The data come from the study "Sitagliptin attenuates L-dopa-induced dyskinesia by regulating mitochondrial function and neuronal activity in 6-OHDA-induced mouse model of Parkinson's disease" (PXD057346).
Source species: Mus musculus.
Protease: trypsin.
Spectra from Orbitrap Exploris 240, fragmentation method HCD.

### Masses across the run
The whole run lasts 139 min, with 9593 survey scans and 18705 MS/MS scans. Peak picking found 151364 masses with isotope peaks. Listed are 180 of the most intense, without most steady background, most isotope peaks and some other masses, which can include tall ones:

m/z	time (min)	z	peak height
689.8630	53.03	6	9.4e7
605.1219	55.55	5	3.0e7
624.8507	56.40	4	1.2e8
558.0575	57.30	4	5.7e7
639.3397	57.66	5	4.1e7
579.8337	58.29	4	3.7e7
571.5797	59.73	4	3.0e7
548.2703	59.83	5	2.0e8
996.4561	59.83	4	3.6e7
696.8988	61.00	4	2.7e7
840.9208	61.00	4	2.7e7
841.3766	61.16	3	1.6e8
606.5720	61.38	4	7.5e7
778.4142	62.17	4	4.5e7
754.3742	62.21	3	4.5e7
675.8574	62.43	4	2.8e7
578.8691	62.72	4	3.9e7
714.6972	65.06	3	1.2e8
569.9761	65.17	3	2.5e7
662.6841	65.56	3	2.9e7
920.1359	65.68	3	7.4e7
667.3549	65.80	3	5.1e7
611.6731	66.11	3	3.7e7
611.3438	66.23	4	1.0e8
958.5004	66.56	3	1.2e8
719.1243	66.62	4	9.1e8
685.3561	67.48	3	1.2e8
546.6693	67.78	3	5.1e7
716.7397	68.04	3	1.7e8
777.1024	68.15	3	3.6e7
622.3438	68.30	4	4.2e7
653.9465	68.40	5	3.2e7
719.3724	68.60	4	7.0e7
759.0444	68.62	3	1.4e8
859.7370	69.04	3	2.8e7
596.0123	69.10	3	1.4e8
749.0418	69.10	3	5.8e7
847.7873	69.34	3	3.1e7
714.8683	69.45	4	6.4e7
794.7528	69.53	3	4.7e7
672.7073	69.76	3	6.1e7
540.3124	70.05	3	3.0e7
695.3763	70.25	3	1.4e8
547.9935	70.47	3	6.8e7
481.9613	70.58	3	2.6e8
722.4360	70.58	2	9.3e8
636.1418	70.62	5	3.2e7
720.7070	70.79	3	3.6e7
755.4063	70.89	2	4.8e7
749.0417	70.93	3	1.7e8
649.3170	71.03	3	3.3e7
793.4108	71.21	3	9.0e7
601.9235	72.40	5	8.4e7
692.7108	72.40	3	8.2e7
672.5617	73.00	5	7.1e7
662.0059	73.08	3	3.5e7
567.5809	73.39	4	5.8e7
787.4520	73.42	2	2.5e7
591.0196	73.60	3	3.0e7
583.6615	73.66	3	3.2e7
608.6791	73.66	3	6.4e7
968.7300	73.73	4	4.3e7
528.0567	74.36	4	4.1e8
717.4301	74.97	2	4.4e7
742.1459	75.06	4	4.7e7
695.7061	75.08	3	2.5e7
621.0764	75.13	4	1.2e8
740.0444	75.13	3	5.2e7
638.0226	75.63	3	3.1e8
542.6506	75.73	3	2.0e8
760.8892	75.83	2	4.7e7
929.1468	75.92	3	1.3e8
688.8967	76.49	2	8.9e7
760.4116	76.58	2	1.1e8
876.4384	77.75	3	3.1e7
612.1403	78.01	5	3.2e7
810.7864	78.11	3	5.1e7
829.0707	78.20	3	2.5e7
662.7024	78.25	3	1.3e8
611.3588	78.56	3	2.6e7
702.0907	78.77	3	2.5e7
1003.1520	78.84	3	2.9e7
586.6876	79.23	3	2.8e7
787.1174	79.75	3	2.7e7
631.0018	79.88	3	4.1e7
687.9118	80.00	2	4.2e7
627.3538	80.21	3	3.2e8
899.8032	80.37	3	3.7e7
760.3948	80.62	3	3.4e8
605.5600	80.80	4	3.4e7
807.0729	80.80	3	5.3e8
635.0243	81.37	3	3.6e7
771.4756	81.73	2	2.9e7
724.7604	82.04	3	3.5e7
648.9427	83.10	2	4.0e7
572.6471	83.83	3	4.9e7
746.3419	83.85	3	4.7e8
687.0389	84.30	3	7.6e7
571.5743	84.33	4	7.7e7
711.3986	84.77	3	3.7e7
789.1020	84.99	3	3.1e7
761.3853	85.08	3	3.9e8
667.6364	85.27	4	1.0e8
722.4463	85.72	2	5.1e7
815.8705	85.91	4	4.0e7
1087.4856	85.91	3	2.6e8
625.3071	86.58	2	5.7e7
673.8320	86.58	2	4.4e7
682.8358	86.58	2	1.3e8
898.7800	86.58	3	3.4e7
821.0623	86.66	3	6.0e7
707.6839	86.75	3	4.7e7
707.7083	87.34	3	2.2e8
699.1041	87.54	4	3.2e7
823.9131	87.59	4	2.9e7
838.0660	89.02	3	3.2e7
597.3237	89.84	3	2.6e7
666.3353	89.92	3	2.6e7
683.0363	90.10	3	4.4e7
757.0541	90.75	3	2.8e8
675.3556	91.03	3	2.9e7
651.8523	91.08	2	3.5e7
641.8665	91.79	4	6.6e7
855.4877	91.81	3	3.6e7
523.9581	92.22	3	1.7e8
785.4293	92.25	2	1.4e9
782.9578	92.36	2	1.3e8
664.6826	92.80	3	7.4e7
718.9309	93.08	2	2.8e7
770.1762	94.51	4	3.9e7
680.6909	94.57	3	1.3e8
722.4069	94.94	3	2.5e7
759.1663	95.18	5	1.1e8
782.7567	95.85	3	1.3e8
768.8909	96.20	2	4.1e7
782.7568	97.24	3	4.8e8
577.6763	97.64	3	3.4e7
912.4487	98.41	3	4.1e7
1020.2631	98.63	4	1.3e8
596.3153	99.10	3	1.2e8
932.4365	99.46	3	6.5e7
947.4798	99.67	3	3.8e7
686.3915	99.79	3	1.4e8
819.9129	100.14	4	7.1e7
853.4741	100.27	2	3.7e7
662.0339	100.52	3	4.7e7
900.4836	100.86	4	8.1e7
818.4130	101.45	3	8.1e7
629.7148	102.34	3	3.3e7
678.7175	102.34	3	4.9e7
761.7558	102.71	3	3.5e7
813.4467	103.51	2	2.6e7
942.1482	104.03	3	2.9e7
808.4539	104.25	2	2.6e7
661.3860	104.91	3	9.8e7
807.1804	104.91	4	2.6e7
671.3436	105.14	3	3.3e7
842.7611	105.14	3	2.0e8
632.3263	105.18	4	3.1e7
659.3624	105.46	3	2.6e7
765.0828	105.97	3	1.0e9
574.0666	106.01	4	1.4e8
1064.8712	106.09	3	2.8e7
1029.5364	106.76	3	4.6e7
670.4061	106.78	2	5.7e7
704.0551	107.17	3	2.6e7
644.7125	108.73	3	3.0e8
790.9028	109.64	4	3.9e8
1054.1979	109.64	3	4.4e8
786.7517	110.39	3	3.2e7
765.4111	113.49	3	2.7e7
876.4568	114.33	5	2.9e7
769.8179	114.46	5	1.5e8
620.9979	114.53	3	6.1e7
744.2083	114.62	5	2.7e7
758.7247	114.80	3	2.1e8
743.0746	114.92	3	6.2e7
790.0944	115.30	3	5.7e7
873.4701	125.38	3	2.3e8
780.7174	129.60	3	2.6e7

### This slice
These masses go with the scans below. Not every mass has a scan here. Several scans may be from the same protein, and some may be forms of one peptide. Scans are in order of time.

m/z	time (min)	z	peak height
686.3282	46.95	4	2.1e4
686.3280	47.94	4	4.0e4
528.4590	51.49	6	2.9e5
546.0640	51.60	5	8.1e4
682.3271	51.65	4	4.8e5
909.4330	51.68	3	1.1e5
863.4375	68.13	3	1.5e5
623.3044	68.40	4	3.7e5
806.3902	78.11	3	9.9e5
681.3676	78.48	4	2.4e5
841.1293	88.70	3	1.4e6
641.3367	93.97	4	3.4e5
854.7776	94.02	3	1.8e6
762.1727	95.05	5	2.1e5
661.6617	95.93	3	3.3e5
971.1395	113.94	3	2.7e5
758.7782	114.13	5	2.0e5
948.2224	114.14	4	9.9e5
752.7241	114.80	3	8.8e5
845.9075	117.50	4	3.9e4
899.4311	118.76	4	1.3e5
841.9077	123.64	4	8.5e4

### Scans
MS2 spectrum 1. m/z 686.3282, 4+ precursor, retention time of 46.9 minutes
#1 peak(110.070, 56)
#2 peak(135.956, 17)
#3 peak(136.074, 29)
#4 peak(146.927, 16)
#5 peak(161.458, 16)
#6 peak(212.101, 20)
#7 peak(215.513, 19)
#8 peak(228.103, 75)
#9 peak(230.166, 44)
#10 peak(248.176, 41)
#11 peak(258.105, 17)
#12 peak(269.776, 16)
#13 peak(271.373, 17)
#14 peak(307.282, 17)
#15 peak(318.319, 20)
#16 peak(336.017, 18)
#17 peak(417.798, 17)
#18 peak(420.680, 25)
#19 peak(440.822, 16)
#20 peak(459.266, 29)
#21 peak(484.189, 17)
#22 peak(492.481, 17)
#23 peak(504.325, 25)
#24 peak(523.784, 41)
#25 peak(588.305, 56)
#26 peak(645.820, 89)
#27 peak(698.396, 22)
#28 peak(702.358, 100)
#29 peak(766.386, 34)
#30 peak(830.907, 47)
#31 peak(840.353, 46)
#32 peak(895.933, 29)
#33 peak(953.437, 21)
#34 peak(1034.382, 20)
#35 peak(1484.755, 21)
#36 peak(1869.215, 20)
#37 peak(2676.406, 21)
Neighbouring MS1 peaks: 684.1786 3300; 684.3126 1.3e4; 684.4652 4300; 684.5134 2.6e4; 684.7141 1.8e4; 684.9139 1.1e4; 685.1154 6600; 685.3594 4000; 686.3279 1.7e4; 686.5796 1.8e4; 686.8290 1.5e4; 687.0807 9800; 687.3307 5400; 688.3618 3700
Peptide call: M(ox)QAHIQDLEEQLDEEEGARQK(tmt) (secure)
From: Myosin-10 (Myh10, Q61879)
Fragment ions: immonium H = 110.070 | b2-CH4SO = 212.101 | whole tag = 230.166 | internal-EQ = 258.105 | b7(2+) = 420.680 | y6(2+) = 459.266 | b4 = 484.189 | y2 = 504.325 | y7(2+) = 523.784 | y8(2+) = 588.305 | y9(2+) = 645.820 | y10(2+) = 702.358 | y11(2+) = 766.386 | y12(2+) = 830.907 | b7 = 840.353 | b8 = 953.437

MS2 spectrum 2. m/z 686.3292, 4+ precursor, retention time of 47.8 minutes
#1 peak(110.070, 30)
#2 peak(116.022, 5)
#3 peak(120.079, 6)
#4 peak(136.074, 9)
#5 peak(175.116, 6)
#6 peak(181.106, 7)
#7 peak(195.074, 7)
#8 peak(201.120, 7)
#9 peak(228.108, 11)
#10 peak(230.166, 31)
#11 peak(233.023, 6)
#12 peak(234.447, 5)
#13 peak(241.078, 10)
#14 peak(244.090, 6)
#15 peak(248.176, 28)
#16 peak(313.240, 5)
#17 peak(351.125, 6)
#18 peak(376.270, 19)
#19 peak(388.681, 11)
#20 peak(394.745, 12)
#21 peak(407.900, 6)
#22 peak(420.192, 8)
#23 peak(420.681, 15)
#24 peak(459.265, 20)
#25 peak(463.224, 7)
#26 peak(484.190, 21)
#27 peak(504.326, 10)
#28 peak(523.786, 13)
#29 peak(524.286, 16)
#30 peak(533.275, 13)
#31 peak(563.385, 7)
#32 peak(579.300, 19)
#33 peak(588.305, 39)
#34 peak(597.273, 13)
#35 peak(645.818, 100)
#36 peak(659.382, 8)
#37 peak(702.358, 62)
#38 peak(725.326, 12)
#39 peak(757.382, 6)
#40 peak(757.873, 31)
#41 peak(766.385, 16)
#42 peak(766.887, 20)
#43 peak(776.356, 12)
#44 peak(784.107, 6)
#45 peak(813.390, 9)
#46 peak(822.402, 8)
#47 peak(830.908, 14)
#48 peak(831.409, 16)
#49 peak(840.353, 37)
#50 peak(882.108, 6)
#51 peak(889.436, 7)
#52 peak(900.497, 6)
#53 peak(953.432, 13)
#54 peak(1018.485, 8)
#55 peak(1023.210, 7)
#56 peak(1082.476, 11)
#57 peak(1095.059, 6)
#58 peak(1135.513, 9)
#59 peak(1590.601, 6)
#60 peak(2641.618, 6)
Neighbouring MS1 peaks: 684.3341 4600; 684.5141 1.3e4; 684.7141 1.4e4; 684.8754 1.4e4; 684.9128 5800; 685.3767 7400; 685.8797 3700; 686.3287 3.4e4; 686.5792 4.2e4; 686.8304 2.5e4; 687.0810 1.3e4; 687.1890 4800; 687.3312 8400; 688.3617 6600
The same precursor as scan 1. The peaks in common include that scan's y2, y6(2+), y7(2+), y8(2+), y9(2+), y10(2+), y11(2+) and y12(2+).
Peptide call: M(ox)QAHIQDLEEQLDEEEGARQK(tmt) (secure)
From: Myosin-10 (Myh10, Q61879)
Fragment ions: immonium H = 110.070 | whole tag = 230.166 | internal-QD = 244.090 | y1 = 376.270 | y5(2+) = 394.745 | b4-CH4SO = 420.192 | b7(2+) = 420.681 | y6(2+) = 459.265 | b4 = 484.190 | y2 = 504.326 | y7(2+) = 523.786 | y7(2+) isotope = 524.286 | b5-CH4SO = 533.275 | y8-H2O(2+) = 579.300 | y8(2+) = 588.305 | b5 = 597.273 | y9(2+) = 645.818 | y10(2+) = 702.358 | b6 = 725.326 | y11-H2O(2+) = 757.382 | y11-NH3(2+) = 757.873 | y11(2+) = 766.385 | y11(2+) isotope = 766.887 | b7-CH4SO = 776.356 | y12-NH3(2+) = 822.402 | y12(2+) = 830.908 | y12(2+) isotope = 831.409 | b7 = 840.353 | b8-CH4SO = 889.436 | y6-NH3 = 900.497 | b8 = 953.432 | b9-CH4SO = 1018.485 | b9 = 1082.476

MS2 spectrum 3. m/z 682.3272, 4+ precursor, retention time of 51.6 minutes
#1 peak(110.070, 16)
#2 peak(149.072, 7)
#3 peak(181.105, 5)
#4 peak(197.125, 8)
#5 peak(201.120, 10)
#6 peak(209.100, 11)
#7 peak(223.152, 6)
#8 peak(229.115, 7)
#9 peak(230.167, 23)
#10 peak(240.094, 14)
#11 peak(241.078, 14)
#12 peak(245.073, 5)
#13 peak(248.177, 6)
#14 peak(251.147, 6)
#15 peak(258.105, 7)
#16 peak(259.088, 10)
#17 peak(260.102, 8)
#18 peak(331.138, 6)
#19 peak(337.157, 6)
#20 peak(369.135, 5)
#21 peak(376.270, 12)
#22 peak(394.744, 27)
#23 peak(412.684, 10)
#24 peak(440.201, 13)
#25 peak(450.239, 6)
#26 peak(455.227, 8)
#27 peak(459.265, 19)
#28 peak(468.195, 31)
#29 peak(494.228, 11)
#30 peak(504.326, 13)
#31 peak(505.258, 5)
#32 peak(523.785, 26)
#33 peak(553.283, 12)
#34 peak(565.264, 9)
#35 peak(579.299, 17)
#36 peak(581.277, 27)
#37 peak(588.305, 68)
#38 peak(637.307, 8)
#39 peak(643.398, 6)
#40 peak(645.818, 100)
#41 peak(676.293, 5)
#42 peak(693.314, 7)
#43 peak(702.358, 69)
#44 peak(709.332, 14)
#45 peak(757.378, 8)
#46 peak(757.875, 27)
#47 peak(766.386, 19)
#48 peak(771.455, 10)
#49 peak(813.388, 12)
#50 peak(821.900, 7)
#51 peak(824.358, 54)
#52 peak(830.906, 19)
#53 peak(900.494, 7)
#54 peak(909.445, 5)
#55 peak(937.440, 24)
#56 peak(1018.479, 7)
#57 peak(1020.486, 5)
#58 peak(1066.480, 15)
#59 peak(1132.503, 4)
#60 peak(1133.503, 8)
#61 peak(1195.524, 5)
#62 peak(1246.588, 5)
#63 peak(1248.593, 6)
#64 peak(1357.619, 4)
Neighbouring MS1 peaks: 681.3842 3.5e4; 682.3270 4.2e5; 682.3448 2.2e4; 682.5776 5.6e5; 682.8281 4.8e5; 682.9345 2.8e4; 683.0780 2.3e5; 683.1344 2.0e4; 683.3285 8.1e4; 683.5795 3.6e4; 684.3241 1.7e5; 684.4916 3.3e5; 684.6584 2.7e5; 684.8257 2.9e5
Compared with scan 1, the neutral mass is about 16.00 Da lighter. The peaks in common include that scan's y2, y6(2+), y7(2+), y8(2+), y9(2+), y10(2+), y11(2+) and y12(2+). Moved by the same mass, divided by the ion's charge: scan 1's b4 to 468.195, b7 to 824.358, b7(2+) to 412.684, b8 to 937.440.
Peptide call: MQAHIQDLEEQLDEEEGARQK(tmt) (secure)
From: Myosin-10 (Myh10, Q61879)
Fragment ions: immonium H = 110.070 | internal-AH-CO = 181.105 | internal-DL-CO = 201.120 | internal-AH = 209.100 | internal-HI-CO = 223.152 | internal-DL = 229.115 | whole tag = 230.167 | internal-EQ-H2O = 240.094 | internal-EE-H2O = 241.078 | internal-DE = 245.073 | internal-HI = 251.147 | internal-EQ = 258.105 | internal-EE = 259.088 | b2 = 260.102 | b3 = 331.138 | internal-QAH = 337.157 | y1 = 376.270 | y5(2+) = 394.744 | b7(2+) = 412.684 | a4 = 440.201 | internal-QAHI = 450.239 | y6(2+) = 459.265 | b4 = 468.195 | internal-HIQD = 494.228 | y2 = 504.326 | y7(2+) = 523.785 | a5 = 553.283 | y8-H2O(2+) = 579.299 | b5 = 581.277 | y8(2+) = 588.305 | y9-NH3(2+) = 637.307 | y3-NH3 = 643.398 | y9(2+) = 645.818 | y10(2+) = 702.358 | b6 = 709.332 | y11-H2O(2+) = 757.378 | y11-NH3(2+) = 757.875 | y11(2+) = 766.386 | y5-NH3 = 771.455 | y12-H2O(2+) = 821.900 | b7 = 824.358 | y12(2+) = 830.906 | y6-NH3 = 900.494 | a8 = 909.445 | b8 = 937.440 | b9 = 1066.480 | b10 = 1195.524

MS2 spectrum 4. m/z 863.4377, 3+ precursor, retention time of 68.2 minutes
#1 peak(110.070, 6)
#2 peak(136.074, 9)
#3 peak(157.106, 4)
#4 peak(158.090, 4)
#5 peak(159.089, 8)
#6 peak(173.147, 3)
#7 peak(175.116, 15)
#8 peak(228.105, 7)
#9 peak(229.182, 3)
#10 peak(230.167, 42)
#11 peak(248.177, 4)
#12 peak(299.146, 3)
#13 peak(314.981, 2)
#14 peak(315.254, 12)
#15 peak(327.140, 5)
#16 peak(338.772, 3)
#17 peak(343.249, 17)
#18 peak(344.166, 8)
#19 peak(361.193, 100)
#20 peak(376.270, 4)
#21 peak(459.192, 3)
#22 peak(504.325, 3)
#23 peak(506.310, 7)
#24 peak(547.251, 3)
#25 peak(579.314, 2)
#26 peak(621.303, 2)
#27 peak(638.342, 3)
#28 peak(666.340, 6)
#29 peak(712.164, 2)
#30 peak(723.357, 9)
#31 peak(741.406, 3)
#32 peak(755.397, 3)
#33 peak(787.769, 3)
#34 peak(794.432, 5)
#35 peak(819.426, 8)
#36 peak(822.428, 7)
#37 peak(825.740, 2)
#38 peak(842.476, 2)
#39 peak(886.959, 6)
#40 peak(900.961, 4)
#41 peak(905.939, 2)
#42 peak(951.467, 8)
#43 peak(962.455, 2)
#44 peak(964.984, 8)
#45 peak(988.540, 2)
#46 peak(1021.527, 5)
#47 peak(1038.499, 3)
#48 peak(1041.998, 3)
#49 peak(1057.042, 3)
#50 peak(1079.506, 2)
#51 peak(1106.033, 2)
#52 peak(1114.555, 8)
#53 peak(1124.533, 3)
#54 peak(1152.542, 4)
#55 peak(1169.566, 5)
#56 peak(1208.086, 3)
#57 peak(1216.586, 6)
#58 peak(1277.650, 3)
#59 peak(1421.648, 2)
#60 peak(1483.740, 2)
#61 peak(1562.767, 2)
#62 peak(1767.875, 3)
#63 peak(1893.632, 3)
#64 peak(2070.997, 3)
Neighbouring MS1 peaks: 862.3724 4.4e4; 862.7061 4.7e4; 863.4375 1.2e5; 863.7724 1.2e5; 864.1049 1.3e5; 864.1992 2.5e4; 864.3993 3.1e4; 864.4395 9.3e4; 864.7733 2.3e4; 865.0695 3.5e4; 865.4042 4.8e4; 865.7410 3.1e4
Peptide call: (tmt)-LYC(cam)GVESNK(tmt)QYQLADWR (secure)
From: Exosome complex component 10 (Exosc10, P56960)
Fragment ions: immonium Y = 136.074 | y1-H2O = 157.106 | y1-NH3 = 158.090 | immonium W = 159.089 | y1 = 175.116 | whole tag = 230.167 | a1 = 315.254 | b1 = 343.249 | y2-NH3 = 344.166 | y2 = 361.193 | y3-NH3 = 459.192 | b2 = 506.310 | y4 = 547.251 | a3 = 638.342 | b3 = 666.340 | b4 = 723.357 | b9(2+) = 755.397 | a5 = 794.432 | b10(2+) = 819.426 | b5 = 822.428 | b11(2+) = 900.961 | b6 = 951.467 | b12(2+) = 964.984 | b13(2+) = 1021.527 | b7 = 1038.499 | y15(2+) = 1041.998 | b14(2+) = 1057.042 | y8 = 1079.506 | b15-NH3(2+) = 1106.033 | b15(2+) = 1114.555 | b8 = 1152.542

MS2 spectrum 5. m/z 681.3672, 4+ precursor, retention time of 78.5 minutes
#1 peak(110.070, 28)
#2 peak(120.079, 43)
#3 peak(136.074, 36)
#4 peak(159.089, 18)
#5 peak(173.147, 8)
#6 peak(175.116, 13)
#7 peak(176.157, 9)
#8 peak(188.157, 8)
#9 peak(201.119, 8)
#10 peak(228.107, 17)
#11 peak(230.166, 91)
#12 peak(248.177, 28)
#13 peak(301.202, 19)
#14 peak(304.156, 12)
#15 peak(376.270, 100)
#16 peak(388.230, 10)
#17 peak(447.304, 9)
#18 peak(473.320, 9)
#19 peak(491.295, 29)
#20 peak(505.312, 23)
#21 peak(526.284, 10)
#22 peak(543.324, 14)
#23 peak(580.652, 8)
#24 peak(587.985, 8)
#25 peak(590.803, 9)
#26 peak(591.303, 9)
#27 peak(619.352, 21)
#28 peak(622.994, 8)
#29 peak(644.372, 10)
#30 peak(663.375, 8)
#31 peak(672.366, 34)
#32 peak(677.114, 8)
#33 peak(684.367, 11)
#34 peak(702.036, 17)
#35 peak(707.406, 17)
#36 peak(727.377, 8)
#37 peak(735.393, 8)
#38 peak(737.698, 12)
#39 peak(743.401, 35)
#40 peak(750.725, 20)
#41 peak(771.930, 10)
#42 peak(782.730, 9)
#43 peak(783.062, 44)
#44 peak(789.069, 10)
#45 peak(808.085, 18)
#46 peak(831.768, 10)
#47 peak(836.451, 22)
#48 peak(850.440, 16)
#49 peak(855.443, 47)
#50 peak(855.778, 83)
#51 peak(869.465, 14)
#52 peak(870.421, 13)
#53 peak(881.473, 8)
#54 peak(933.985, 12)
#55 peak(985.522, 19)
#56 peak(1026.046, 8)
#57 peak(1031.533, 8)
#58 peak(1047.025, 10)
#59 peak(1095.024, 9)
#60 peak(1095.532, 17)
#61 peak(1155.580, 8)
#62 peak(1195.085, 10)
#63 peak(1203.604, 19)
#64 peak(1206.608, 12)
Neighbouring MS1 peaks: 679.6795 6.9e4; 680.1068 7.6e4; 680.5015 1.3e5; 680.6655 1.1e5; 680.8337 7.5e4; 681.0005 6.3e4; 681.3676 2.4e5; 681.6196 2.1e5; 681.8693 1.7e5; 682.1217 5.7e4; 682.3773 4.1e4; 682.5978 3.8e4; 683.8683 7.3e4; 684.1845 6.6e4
Peptide call: (tmt)-ALEEALEAK(tmt)EEFERQN(deam)K(tmt) (secure)
From: Myosin-10 (Myh10, Q61879)
Fragment ions: immonium F = 120.079 | whole tag = 230.166 | b1 = 301.202 | y1 = 376.270 | y4(2+) = 388.230 | y2 = 491.295 | y6(2+) = 526.284 | b3 = 543.324 | y7(2+) = 590.803 | y7(2+) isotope = 591.303 | y3 = 619.352 | y11(3+) = 622.994 | a4 = 644.372 | b4 = 672.366 | precursor-NH3(4+) = 677.114 | y13(3+) = 684.367 | b14(3+) = 702.036 | b9(2+) = 707.406 | y14(3+) = 727.377 | b5 = 743.401 | b10(2+) = 771.930 | b16(3+) = 783.062 | y16(3+) = 808.085 | b11(2+) = 836.451 | y10(2+) = 869.465 | y11(2+) = 933.985 | b7 = 985.522 | y13(2+) = 1026.046

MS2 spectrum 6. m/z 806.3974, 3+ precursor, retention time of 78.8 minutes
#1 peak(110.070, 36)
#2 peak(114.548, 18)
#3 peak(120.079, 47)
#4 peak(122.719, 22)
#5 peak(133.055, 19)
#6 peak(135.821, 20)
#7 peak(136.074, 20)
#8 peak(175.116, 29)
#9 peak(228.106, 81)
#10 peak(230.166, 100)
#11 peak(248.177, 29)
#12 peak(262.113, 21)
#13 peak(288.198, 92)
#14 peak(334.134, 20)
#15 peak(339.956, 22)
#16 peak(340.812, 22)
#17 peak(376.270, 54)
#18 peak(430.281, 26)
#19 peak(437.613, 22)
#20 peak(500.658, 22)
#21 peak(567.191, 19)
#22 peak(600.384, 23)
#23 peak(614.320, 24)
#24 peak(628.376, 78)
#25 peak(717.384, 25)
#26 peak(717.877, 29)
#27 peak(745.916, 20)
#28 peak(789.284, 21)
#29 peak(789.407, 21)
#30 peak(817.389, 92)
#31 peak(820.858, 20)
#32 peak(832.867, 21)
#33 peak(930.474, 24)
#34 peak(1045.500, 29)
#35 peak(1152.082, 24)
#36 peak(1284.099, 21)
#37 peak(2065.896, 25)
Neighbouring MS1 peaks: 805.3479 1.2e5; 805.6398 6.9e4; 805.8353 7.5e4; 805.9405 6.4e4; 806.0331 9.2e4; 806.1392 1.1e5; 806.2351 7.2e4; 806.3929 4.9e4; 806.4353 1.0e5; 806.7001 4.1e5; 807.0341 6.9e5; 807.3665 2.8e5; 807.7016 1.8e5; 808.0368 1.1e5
Peptide call: (tmt)-LSPTPSM(ox)QDGLDLPSETDLR (probable)
From: Cyclin-L1 (Ccnl1, Q52KE7)
Fragment ions: y1 = 175.116 | whole tag = 230.166 | y2 = 288.198 | b2 = 430.281 | a4 = 600.384 | b4 = 628.376 | y7 = 817.389 | y8 = 930.474 | y9 = 1045.500

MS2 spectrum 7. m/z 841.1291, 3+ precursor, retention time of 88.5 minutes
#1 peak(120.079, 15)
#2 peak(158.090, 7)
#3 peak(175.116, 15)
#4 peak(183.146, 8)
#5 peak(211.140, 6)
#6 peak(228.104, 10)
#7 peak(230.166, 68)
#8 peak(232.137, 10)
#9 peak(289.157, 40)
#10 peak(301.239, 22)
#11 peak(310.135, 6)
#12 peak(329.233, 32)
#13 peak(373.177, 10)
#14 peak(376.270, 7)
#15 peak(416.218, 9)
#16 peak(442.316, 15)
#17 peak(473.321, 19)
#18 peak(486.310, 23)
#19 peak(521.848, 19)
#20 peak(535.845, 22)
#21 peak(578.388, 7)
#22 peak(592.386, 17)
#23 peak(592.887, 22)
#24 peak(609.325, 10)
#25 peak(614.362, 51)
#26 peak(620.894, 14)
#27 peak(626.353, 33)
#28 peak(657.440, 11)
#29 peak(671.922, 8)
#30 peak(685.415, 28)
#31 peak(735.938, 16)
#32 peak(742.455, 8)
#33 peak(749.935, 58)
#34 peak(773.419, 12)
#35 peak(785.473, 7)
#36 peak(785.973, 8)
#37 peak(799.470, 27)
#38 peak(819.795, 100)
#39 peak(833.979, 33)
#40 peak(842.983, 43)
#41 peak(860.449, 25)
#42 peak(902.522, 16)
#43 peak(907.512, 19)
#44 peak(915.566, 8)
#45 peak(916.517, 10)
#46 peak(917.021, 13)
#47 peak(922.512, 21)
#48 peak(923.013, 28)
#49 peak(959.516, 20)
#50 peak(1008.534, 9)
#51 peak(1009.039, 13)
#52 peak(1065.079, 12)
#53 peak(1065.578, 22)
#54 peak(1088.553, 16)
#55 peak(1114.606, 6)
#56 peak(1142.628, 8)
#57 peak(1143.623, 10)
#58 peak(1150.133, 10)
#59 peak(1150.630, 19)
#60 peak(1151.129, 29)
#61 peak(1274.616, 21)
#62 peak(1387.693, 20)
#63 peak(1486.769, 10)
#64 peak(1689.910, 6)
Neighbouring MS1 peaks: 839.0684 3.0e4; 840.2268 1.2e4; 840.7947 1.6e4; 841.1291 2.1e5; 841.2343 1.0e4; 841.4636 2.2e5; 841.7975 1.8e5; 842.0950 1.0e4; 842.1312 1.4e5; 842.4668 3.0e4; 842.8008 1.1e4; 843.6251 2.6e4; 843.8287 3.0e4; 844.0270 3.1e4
Peptide call: (tmt)-VIGDK(tmt)VLGEEVSFPLTM(ox)GR (secure)
From: cGMP-dependent 3',5'-cyclic phosphodiesterase (Pde2a, Q922S4)
Fragment ions: immonium F = 120.079 | y1-NH3 = 158.090 | y1 = 175.116 | whole tag = 230.166 | y2 = 232.137 | a1 = 301.239 | b1 = 329.233 | y4-CH4SO = 416.218 | b2 = 442.316 | b5(2+) = 486.310 | b6(2+) = 535.845 | b7(2+) = 592.386 | b7(2+) isotope = 592.887 | b4 = 614.362 | b8(2+) = 620.894 | y6-CH4SO = 626.353 | b9(2+) = 685.415 | b10(2+) = 749.935 | y7-CH4SO = 773.419 | b11(2+) = 799.470 | precursor-CH4SO(3+) = 819.795 | b12-H2O(2+) = 833.979 | b12(2+) = 842.983 | y8-CH4SO = 860.449 | b13-H2O(2+) = 907.512 | b13(2+) = 916.517 | b13(2+) isotope = 917.021 | y9-CH4SO = 959.516 | y18-NH3(2+) = 1088.553 | y12-CH4SO = 1274.616 | y13-CH4SO = 1387.693 | y14-CH4SO = 1486.769

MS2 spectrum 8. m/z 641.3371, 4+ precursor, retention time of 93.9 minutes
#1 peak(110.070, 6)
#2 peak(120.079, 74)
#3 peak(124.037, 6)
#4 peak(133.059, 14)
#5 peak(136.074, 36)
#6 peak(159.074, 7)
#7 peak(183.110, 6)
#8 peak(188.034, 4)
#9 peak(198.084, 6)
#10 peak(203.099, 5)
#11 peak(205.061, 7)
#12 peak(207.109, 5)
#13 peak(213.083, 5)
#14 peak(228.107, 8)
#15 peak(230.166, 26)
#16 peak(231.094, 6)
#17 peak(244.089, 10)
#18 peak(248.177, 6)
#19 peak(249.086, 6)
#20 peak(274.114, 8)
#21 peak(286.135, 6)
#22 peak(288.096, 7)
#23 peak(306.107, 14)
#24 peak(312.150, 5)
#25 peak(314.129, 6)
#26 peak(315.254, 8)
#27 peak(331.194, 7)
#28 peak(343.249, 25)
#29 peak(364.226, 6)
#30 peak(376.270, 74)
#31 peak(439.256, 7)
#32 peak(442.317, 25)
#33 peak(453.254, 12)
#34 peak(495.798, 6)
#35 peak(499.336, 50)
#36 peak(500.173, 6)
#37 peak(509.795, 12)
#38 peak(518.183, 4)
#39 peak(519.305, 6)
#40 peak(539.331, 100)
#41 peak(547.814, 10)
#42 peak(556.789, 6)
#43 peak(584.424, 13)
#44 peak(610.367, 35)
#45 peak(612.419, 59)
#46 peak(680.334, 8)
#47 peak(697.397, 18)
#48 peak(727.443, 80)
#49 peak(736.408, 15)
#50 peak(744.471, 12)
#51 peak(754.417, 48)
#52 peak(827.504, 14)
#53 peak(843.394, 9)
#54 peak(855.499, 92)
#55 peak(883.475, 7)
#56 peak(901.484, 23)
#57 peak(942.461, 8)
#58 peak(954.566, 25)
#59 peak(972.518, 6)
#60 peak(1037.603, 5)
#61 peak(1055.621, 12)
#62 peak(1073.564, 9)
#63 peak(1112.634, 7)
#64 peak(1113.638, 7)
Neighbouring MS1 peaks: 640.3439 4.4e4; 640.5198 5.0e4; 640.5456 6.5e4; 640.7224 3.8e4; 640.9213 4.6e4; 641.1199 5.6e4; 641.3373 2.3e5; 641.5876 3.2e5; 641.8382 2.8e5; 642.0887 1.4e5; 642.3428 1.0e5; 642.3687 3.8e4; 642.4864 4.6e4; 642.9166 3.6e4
Peptide call: (tmt)-IVGLDQVTGM(ox)TETAFGSAYK(tmt) (secure)
From: Myosin-10 (Myh10, Q61879)
Fragment ions: immonium F = 120.079 | immonium Y = 136.074 | internal-TG = 159.074 | internal-TE-CO = 203.099 | internal-GM(ox) = 205.061 | internal-TE-H2O = 213.083 | whole tag = 230.166 | internal-TE = 231.094 | internal-DQ = 244.089 | internal-M(ox)T = 249.086 | internal-GLD = 286.135 | internal-TGM(ox)-H2O = 288.096 | internal-TGM(ox) = 306.107 | a1 = 315.254 | b1 = 343.249 | y1 = 376.270 | b2 = 442.317 | b3 = 499.336 | y2 = 539.331 | a4 = 584.424 | y3 = 610.367 | b4 = 612.419 | y4 = 697.397 | b5 = 727.443 | y5-H2O = 736.408 | y5 = 754.417 | a6 = 827.504 | b6 = 855.499 | y6-H2O = 883.475 | y6 = 901.484 | b7 = 954.566 | y7 = 972.518 | b8-H2O = 1037.603 | b8 = 1055.621 | y8 = 1073.564 | b9 = 1112.634 | b9 isotope = 1113.638

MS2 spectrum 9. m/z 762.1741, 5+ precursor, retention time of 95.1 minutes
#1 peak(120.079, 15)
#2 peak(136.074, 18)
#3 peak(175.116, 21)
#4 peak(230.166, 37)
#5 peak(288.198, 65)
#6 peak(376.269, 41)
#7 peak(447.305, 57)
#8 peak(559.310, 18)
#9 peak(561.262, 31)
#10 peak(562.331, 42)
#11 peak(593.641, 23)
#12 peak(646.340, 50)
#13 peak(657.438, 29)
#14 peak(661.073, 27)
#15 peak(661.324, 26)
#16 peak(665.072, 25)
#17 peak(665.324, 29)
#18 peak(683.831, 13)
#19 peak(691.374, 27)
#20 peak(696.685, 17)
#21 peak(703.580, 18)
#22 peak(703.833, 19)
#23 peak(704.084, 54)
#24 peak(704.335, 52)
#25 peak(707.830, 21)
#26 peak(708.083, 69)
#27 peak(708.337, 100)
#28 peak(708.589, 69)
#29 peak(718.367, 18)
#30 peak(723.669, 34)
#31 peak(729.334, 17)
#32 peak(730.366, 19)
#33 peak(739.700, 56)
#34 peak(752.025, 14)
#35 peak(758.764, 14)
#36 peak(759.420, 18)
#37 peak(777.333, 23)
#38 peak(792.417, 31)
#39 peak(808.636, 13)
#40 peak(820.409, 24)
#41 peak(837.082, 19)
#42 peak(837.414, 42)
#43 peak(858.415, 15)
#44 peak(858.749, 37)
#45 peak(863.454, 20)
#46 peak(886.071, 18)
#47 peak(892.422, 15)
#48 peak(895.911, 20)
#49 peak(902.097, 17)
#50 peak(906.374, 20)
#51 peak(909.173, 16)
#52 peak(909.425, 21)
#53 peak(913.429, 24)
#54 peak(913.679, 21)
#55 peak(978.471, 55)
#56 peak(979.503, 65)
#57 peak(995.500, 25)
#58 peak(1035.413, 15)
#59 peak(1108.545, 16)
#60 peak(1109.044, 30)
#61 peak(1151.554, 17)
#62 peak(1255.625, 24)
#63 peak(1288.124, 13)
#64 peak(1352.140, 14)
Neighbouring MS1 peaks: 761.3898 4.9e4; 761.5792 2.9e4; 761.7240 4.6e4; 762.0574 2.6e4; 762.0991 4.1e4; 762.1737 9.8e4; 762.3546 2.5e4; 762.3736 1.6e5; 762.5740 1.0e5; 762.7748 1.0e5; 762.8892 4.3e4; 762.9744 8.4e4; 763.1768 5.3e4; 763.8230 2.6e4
Peptide call: (tmt)-RALEQQVEEM(ox)RTQ(deam)LEELEDELQATEDAK(tmt) (outside chance); alternatively (tmt)-RALEQQVEEM(ox)RTQLEELEDELQ(deam)ATEDAK(tmt) (outside chance); alternatively (tmt)-RALEQQVEEM(ox)RTQLEELEDELQATEDAK(tmt) with an M+1 precursor (outside chance)
From: Myosin-10 (Myh10, Q61879), if the peptide is right
Fragment ions (first sequence): whole tag = 230.166 | y1 = 376.269 | y2 = 447.305 | y3 = 562.331 | y4 = 691.374 | b15(3+) = 696.685 | b10(2+) = 730.366 | b16(3+) = 739.700 | precursor-NH3(5+) = 758.764 | y5 = 792.417 | b18(3+) = 820.409 | b19(3+) = 858.749 | y6 = 863.454 | b16(2+) = 1109.044 | b20(2+) = 1352.140

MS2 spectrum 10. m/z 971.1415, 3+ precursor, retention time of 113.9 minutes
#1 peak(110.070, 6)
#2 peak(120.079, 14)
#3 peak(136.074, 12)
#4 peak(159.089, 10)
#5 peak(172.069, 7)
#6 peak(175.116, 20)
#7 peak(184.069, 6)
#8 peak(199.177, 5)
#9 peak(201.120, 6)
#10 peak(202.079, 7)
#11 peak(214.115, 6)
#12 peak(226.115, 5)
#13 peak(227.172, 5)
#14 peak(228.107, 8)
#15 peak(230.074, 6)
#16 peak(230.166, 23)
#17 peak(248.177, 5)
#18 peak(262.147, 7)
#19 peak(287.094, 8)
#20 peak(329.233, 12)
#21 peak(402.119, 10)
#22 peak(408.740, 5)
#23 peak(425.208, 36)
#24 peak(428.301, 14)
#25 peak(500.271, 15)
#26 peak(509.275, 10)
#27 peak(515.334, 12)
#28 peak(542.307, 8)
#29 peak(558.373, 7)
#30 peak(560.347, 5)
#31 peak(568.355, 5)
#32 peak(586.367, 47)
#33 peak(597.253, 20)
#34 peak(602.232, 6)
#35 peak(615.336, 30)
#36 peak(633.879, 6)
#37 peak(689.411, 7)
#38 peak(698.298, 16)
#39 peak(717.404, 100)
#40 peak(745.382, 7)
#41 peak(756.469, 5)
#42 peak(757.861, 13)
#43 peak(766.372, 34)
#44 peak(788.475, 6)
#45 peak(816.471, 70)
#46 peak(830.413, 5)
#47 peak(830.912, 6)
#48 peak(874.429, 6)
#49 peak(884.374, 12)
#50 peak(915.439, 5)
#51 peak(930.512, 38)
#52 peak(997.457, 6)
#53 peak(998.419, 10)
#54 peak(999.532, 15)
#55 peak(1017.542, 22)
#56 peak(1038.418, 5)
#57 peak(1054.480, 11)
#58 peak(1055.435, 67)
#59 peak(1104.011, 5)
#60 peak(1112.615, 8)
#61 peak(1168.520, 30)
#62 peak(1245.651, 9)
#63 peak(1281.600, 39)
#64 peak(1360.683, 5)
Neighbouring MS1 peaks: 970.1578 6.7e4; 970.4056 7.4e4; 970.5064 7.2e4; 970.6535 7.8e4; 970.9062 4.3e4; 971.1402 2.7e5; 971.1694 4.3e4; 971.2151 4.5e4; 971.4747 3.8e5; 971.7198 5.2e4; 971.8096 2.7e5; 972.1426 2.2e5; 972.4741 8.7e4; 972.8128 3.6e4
Peptide call: (tmt)-VVSAMVNSLDDNGVLIGNWTGDYSR (secure)
From: Protein-glutamine gamma-glutamyltransferase K (Tgm1, A0A0R4J293)
Fragment ions: immonium Y = 136.074 | immonium W = 159.089 | internal-NG = 172.069 | y1 = 175.116 | internal-NS-H2O = 184.069 | internal-LI-CO = 199.177 | internal-SL = 201.120 | internal-NS = 202.079 | internal-VN = 214.115 | internal-LI = 227.172 | internal-DN = 230.074 | whole tag = 230.166 | y2 = 262.147 | internal-DNG = 287.094 | b1 = 329.233 | internal-DDNG = 402.119 | y3 = 425.208 | b2 = 428.301 | b3 = 515.334 | a4 = 558.373 | b4-H2O = 568.355 | b4 = 586.367 | y5 = 597.253 | a5 = 689.411 | y6 = 698.298 | b5 = 717.404 | a6 = 788.475 | b6 = 816.471 | y7 = 884.374 | b7 = 930.512 | y8 = 998.419 | b8-H2O = 999.532 | b8 = 1017.542 | y9-NH3 = 1038.418 | y9 = 1055.435 | b9-H2O = 1112.615 | y10 = 1168.520 | b10 = 1245.651 | y11 = 1281.600 | b11 = 1360.683

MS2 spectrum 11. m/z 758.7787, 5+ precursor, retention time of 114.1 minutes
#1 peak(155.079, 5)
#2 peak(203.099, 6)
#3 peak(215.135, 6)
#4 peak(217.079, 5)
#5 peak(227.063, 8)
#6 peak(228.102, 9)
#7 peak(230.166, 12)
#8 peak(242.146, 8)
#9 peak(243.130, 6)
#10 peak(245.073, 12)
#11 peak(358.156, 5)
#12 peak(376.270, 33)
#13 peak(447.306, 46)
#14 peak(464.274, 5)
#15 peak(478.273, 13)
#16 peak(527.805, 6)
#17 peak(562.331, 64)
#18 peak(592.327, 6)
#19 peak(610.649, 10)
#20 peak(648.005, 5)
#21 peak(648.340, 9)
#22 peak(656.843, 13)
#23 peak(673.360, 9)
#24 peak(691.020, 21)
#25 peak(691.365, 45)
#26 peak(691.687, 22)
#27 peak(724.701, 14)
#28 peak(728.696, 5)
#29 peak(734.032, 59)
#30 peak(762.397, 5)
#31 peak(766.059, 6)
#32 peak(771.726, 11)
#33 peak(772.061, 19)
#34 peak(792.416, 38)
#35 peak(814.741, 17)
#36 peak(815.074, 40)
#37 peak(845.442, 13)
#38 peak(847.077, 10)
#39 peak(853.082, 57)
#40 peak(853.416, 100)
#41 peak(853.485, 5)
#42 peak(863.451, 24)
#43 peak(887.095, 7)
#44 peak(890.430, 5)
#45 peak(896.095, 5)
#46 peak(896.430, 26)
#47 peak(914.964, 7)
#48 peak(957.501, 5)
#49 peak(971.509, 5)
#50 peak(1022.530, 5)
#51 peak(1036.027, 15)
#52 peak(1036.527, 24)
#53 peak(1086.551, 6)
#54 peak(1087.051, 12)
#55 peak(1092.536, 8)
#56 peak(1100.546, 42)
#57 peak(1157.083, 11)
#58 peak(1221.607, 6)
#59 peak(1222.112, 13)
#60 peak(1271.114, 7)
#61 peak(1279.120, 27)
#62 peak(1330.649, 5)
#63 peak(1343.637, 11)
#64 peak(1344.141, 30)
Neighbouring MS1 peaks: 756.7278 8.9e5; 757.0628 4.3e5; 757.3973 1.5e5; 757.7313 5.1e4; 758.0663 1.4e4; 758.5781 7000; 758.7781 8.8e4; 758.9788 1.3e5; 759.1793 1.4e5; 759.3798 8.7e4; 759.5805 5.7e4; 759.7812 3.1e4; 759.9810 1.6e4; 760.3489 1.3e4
Peptide call: (tmt)-RALEQQVEEMRTQLEELEDELQATEDAK(tmt) (secure)
From: Myosin-10 (Myh10, Q61879)
Fragment ions: internal-LE-CO = 215.135 | internal-ED-CO = 217.079 | internal-ED-H2O = 227.063 | whole tag = 230.166 | internal-QL = 242.146 | internal-LE = 243.130 | internal-ED = 245.073 | internal-VEE = 358.156 | y1 = 376.270 | y2 = 447.306 | b6(2+) = 478.273 | b7(2+) = 527.805 | y3 = 562.331 | b8(2+) = 592.327 | b14(3+) = 648.005 | b14(3+) isotope = 648.340 | b9(2+) = 656.843 | y4-H2O = 673.360 | b15(3+) = 691.020 | y4 = 691.365 | b16(3+) = 734.032 | b17(3+) = 771.726 | b17(3+) isotope = 772.061 | y5 = 792.416 | b18(3+) = 814.741 | b18(3+) isotope = 815.074 | y6-H2O = 845.442 | b19(3+) = 853.082 | b19(3+) isotope = 853.416 | y6 = 863.451 | b20(3+) = 896.095 | b13(2+) = 914.964 | b14(2+) = 971.509 | b15(2+) = 1036.027 | b15(2+) isotope = 1036.527 | b16(2+) = 1100.546 | b17(2+) = 1157.083 | b18(2+) = 1221.607 | b18(2+) isotope = 1222.112 | b19(2+) = 1279.120 | y10-H2O = 1330.649 | b20(2+) = 1343.637 | b20(2+) isotope = 1344.141

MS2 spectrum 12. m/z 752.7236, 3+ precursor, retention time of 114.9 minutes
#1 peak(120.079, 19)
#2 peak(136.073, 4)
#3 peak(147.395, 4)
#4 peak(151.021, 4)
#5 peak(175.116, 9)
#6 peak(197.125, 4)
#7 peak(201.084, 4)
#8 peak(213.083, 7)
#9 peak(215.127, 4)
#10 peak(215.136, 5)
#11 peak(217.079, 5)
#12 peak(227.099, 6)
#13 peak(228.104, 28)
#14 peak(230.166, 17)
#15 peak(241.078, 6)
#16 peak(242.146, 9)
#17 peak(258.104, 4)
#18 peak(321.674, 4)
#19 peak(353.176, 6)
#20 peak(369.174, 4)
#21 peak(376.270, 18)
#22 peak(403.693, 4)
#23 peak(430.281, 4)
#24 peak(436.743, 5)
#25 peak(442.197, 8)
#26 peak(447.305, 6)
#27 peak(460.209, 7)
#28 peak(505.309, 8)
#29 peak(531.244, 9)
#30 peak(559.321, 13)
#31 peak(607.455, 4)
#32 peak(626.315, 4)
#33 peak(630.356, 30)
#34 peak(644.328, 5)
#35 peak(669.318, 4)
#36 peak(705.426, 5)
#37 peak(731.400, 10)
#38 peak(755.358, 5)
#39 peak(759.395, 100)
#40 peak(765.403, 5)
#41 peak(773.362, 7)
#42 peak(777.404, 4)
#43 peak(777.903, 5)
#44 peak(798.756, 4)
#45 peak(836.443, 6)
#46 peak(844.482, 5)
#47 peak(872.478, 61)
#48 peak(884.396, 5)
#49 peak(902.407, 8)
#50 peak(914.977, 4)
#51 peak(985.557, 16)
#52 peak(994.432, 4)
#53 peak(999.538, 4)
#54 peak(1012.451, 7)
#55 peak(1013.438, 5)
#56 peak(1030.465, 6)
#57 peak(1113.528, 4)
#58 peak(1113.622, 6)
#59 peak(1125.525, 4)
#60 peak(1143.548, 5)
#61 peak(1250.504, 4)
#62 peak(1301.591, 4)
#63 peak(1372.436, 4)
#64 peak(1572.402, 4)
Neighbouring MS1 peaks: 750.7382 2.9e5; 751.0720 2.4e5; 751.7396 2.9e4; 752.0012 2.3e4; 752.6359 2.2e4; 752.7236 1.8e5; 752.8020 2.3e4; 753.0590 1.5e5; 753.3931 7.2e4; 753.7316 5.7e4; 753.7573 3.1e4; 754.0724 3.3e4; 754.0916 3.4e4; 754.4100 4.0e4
Peptide call: (tmt)-SLEAEILQLQEELAS(-h2o)SER (uncertain); alternatively (tmt)-SLEAEILQLQEELASS(-h2o)ER (uncertain); alternatively (tmt)-SLEAEILQLQEELASSE(-h2o)R (outside chance)
The doubt is over which residue is modified.
From: Myosin-10 (Myh10, Q61879)
Fragment ions (first sequence): y1 = 175.116 | internal-EA = 201.084 | internal-SE = 217.079 | whole tag = 230.166 | internal-LQ = 242.146 | internal-QE = 258.104 | b2 = 430.281 | y4-H2O = 442.197 | y4 = 460.209 | y5 = 531.244 | b3 = 559.321 | y6-H2O = 626.315 | b4 = 630.356 | y6 = 644.328 | a5 = 731.400 | y7-H2O = 755.358 | b5 = 759.395 | y7 = 773.362 | a6 = 844.482 | b6 = 872.478 | y8-H2O = 884.396 | y8 = 902.407 | b7 = 985.557 | y9-H2O = 1012.451 | y9-NH3 = 1013.438 | y9 = 1030.465 | b8 = 1113.622 | y10 = 1143.548

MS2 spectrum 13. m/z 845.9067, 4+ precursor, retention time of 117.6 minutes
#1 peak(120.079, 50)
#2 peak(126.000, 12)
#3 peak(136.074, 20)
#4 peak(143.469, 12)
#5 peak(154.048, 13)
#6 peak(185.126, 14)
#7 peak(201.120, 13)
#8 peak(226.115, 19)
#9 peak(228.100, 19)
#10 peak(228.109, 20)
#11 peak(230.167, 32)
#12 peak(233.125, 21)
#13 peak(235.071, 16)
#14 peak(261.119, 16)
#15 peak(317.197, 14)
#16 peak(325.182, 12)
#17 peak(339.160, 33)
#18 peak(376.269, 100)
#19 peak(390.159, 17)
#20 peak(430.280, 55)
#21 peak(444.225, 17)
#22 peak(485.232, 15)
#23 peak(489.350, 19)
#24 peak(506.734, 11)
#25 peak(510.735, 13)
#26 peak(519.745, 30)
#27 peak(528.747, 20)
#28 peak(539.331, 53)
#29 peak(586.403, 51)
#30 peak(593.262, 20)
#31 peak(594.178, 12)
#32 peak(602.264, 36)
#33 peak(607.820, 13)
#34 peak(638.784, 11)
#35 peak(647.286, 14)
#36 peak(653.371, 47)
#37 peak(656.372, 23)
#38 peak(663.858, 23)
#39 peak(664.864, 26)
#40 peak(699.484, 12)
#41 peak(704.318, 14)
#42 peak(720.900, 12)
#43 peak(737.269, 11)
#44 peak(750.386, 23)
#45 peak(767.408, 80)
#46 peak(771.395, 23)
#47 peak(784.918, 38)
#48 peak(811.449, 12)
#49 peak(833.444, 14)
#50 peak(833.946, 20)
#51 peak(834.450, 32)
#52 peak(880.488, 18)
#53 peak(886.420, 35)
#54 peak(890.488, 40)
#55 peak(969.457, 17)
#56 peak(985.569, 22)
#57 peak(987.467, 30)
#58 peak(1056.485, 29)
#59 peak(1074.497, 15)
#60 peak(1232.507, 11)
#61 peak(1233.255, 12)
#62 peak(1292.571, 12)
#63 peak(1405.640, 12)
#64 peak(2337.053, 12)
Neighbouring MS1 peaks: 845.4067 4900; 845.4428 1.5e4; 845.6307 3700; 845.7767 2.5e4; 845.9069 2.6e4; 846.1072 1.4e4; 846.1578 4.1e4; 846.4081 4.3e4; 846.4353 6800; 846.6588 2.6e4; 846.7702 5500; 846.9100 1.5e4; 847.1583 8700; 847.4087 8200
Peptide call: (tmt)-SLPEDDTSM(ox)AILSMLQDM(ox)NFINNYK(tmt) (uncertain); alternatively (tmt)-SLPEDDTSM(ox)AILSM(ox)LQDMNFINNYK(tmt) (outside chance)
The doubt is over which residue is modified.
From: cGMP-dependent 3',5'-cyclic phosphodiesterase (Pde2a, Q922S4)
Fragment ions (first sequence): immonium F = 120.079 | immonium Y = 136.074 | whole tag = 230.167 | b1 = 317.197 | y1 = 376.269 | b2 = 430.280 | y2 = 539.331 | y3 = 653.371 | b4 = 656.372 | y4-NH3 = 750.386 | y4 = 767.408 | b5 = 771.395 | y5 = 880.488 | b6 = 886.420 | b7-H2O = 969.457 | b7 = 987.467 | b8-H2O = 1056.485 | b8 = 1074.497 | b10 = 1292.571 | b11 = 1405.640

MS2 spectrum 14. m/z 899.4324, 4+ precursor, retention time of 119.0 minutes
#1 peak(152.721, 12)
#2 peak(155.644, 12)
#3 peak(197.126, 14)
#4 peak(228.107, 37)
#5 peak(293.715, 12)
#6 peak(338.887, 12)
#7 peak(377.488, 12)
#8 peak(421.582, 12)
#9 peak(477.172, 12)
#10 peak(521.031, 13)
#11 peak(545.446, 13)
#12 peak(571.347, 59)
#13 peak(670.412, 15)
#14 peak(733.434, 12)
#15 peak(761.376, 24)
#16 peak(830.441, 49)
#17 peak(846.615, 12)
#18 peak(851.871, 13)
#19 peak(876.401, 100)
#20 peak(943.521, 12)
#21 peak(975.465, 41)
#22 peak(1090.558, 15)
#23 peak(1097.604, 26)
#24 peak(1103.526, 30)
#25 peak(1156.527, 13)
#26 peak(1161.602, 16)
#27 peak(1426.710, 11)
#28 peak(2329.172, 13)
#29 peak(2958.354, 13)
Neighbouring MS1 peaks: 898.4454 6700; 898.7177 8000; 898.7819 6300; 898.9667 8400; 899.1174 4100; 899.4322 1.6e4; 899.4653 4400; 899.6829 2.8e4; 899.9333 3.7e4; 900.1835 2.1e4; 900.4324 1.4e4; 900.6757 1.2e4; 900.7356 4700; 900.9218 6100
Peptide call: (tmt)-DLTSDDVQQLQNM(ox)LGC(cam)ELQAM(ox)LC(cam)VPVISR (probable)
From: cGMP-dependent 3',5'-cyclic phosphodiesterase (Pde2a, Q922S4)
Fragment ions: internal-VP = 197.126 | y5 = 571.347 | y6 = 670.412 | b5 = 761.376 | y7 = 830.441 | b6 = 876.401 | y8 = 943.521 | b7 = 975.465 | y9 = 1090.558 | y10-CH4SO = 1097.604 | b8 = 1103.526 | y10 = 1161.602

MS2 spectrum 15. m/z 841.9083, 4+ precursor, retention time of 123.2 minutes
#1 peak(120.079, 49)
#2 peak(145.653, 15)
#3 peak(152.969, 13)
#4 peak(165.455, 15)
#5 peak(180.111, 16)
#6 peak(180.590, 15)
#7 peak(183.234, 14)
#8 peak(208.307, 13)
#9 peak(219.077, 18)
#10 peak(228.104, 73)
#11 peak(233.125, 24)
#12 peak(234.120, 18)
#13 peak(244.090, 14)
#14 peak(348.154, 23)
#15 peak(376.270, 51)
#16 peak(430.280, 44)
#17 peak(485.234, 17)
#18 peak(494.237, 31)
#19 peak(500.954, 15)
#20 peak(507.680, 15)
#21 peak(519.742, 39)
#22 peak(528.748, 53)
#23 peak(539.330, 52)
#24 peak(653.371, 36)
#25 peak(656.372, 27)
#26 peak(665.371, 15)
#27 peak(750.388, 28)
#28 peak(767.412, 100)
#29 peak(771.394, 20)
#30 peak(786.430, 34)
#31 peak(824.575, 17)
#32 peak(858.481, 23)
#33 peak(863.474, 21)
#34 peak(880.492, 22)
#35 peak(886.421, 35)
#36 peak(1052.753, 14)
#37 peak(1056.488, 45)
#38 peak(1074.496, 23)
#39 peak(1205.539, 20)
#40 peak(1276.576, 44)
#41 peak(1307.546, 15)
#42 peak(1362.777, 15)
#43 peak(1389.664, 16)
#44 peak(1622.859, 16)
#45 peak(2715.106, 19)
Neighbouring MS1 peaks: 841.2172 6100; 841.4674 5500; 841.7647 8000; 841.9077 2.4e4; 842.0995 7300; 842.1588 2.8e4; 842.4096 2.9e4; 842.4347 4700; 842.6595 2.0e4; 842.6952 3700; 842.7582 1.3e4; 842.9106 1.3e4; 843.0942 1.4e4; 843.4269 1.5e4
Peptide call: (tmt)-SLPEDDTSMAILSMLQDM(ox)NFINNYK(tmt) (uncertain); alternatively (tmt)-SLPEDDTSMAILSM(ox)LQDMNFINNYK(tmt) (uncertain)
The doubt is over which residue is modified.
From: cGMP-dependent 3',5'-cyclic phosphodiesterase (Pde2a, Q922S4)
Fragment ions (first sequence): immonium F = 120.079 | internal-SM = 219.077 | internal-QD = 244.090 | y1 = 376.270 | b2 = 430.280 | y2 = 539.330 | y3 = 653.371 | b4 = 656.372 | y4-NH3 = 750.388 | y4 = 767.412 | b5 = 771.394 | y5-NH3 = 863.474 | y5 = 880.492 | b6 = 886.421 | b8-H2O = 1056.488 | b8 = 1074.496 | b9 = 1205.539 | b10 = 1276.576 | b11 = 1389.664

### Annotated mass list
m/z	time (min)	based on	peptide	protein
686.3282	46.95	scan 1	M(ox)QAHIQDLEEQLDEEEGARQK(tmt)	Myh10
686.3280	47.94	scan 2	M(ox)QAHIQDLEEQLDEEEGARQK(tmt)	Myh10
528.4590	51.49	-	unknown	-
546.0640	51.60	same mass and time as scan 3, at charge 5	MQAHIQDLEEQLDEEEGARQK(tmt)	Myh10
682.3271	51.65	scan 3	MQAHIQDLEEQLDEEEGARQK(tmt)	Myh10
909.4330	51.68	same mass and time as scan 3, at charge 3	MQAHIQDLEEQLDEEEGARQK(tmt)	Myh10
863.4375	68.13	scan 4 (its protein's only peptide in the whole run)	(tmt)-LYC(cam)GVESNK(tmt)QYQLADWR	Exosc10 (rests on one peptide)
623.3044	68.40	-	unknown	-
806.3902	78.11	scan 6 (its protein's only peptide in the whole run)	(tmt)-LSPTPSM(ox)QDGLDLPSETDLR	Ccnl1 (rests on one peptide)
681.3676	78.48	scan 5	(tmt)-ALEEALEAK(tmt)EEFERQN(deam)K(tmt)	Myh10
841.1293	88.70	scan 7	(tmt)-VIGDK(tmt)VLGEEVSFPLTM(ox)GR	Pde2a
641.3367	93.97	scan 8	(tmt)-IVGLDQVTGM(ox)TETAFGSAYK(tmt)	Myh10
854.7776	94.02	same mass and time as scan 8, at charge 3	(tmt)-IVGLDQVTGM(ox)TETAFGSAYK(tmt)	Myh10
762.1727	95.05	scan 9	(tmt)-RALEQQVEEM(ox)RTQ(deam)LEELEDELQATEDAK(tmt) (only a guess)	Myh10, if the peptide is right
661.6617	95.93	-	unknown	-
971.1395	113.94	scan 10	(tmt)-VVSAMVNSLDDNGVLIGNWTGDYSR	Tgm1
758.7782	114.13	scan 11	(tmt)-RALEQQVEEMRTQLEELEDELQATEDAK(tmt)	Myh10
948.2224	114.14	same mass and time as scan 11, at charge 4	(tmt)-RALEQQVEEMRTQLEELEDELQATEDAK(tmt)	Myh10
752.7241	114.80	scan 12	(tmt)-SLEAEILQLQEELAS(-h2o)SER (site uncertain)	Myh10
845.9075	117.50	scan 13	(tmt)-SLPEDDTSM(ox)AILSMLQDM(ox)NFINNYK(tmt) (site uncertain)	Pde2a
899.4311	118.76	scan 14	(tmt)-DLTSDDVQQLQNM(ox)LGC(cam)ELQAM(ox)LC(cam)VPVISR	Pde2a
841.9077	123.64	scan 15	(tmt)-SLPEDDTSMAILSMLQDM(ox)NFINNYK(tmt) (site uncertain)	Pde2a

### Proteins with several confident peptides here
- Scans 1, 2, 3, 5, 8, 11 and 12: 5 peptides of Myosin-10 (Myh10, Q61879). These scans cover residues 625-644, 948-968, 1491-1507, 1535-1562 and 1684-1701 of its 1976 residues. Scan 9 may belong here too.
- Scans 7, 13, 14 and 15: 3 peptides of cGMP-dependent 3',5'-cyclic phosphodiesterase (Pde2a, Q922S4). These scans cover residues 272-290, 305-333 and 608-632 of its 939 residues.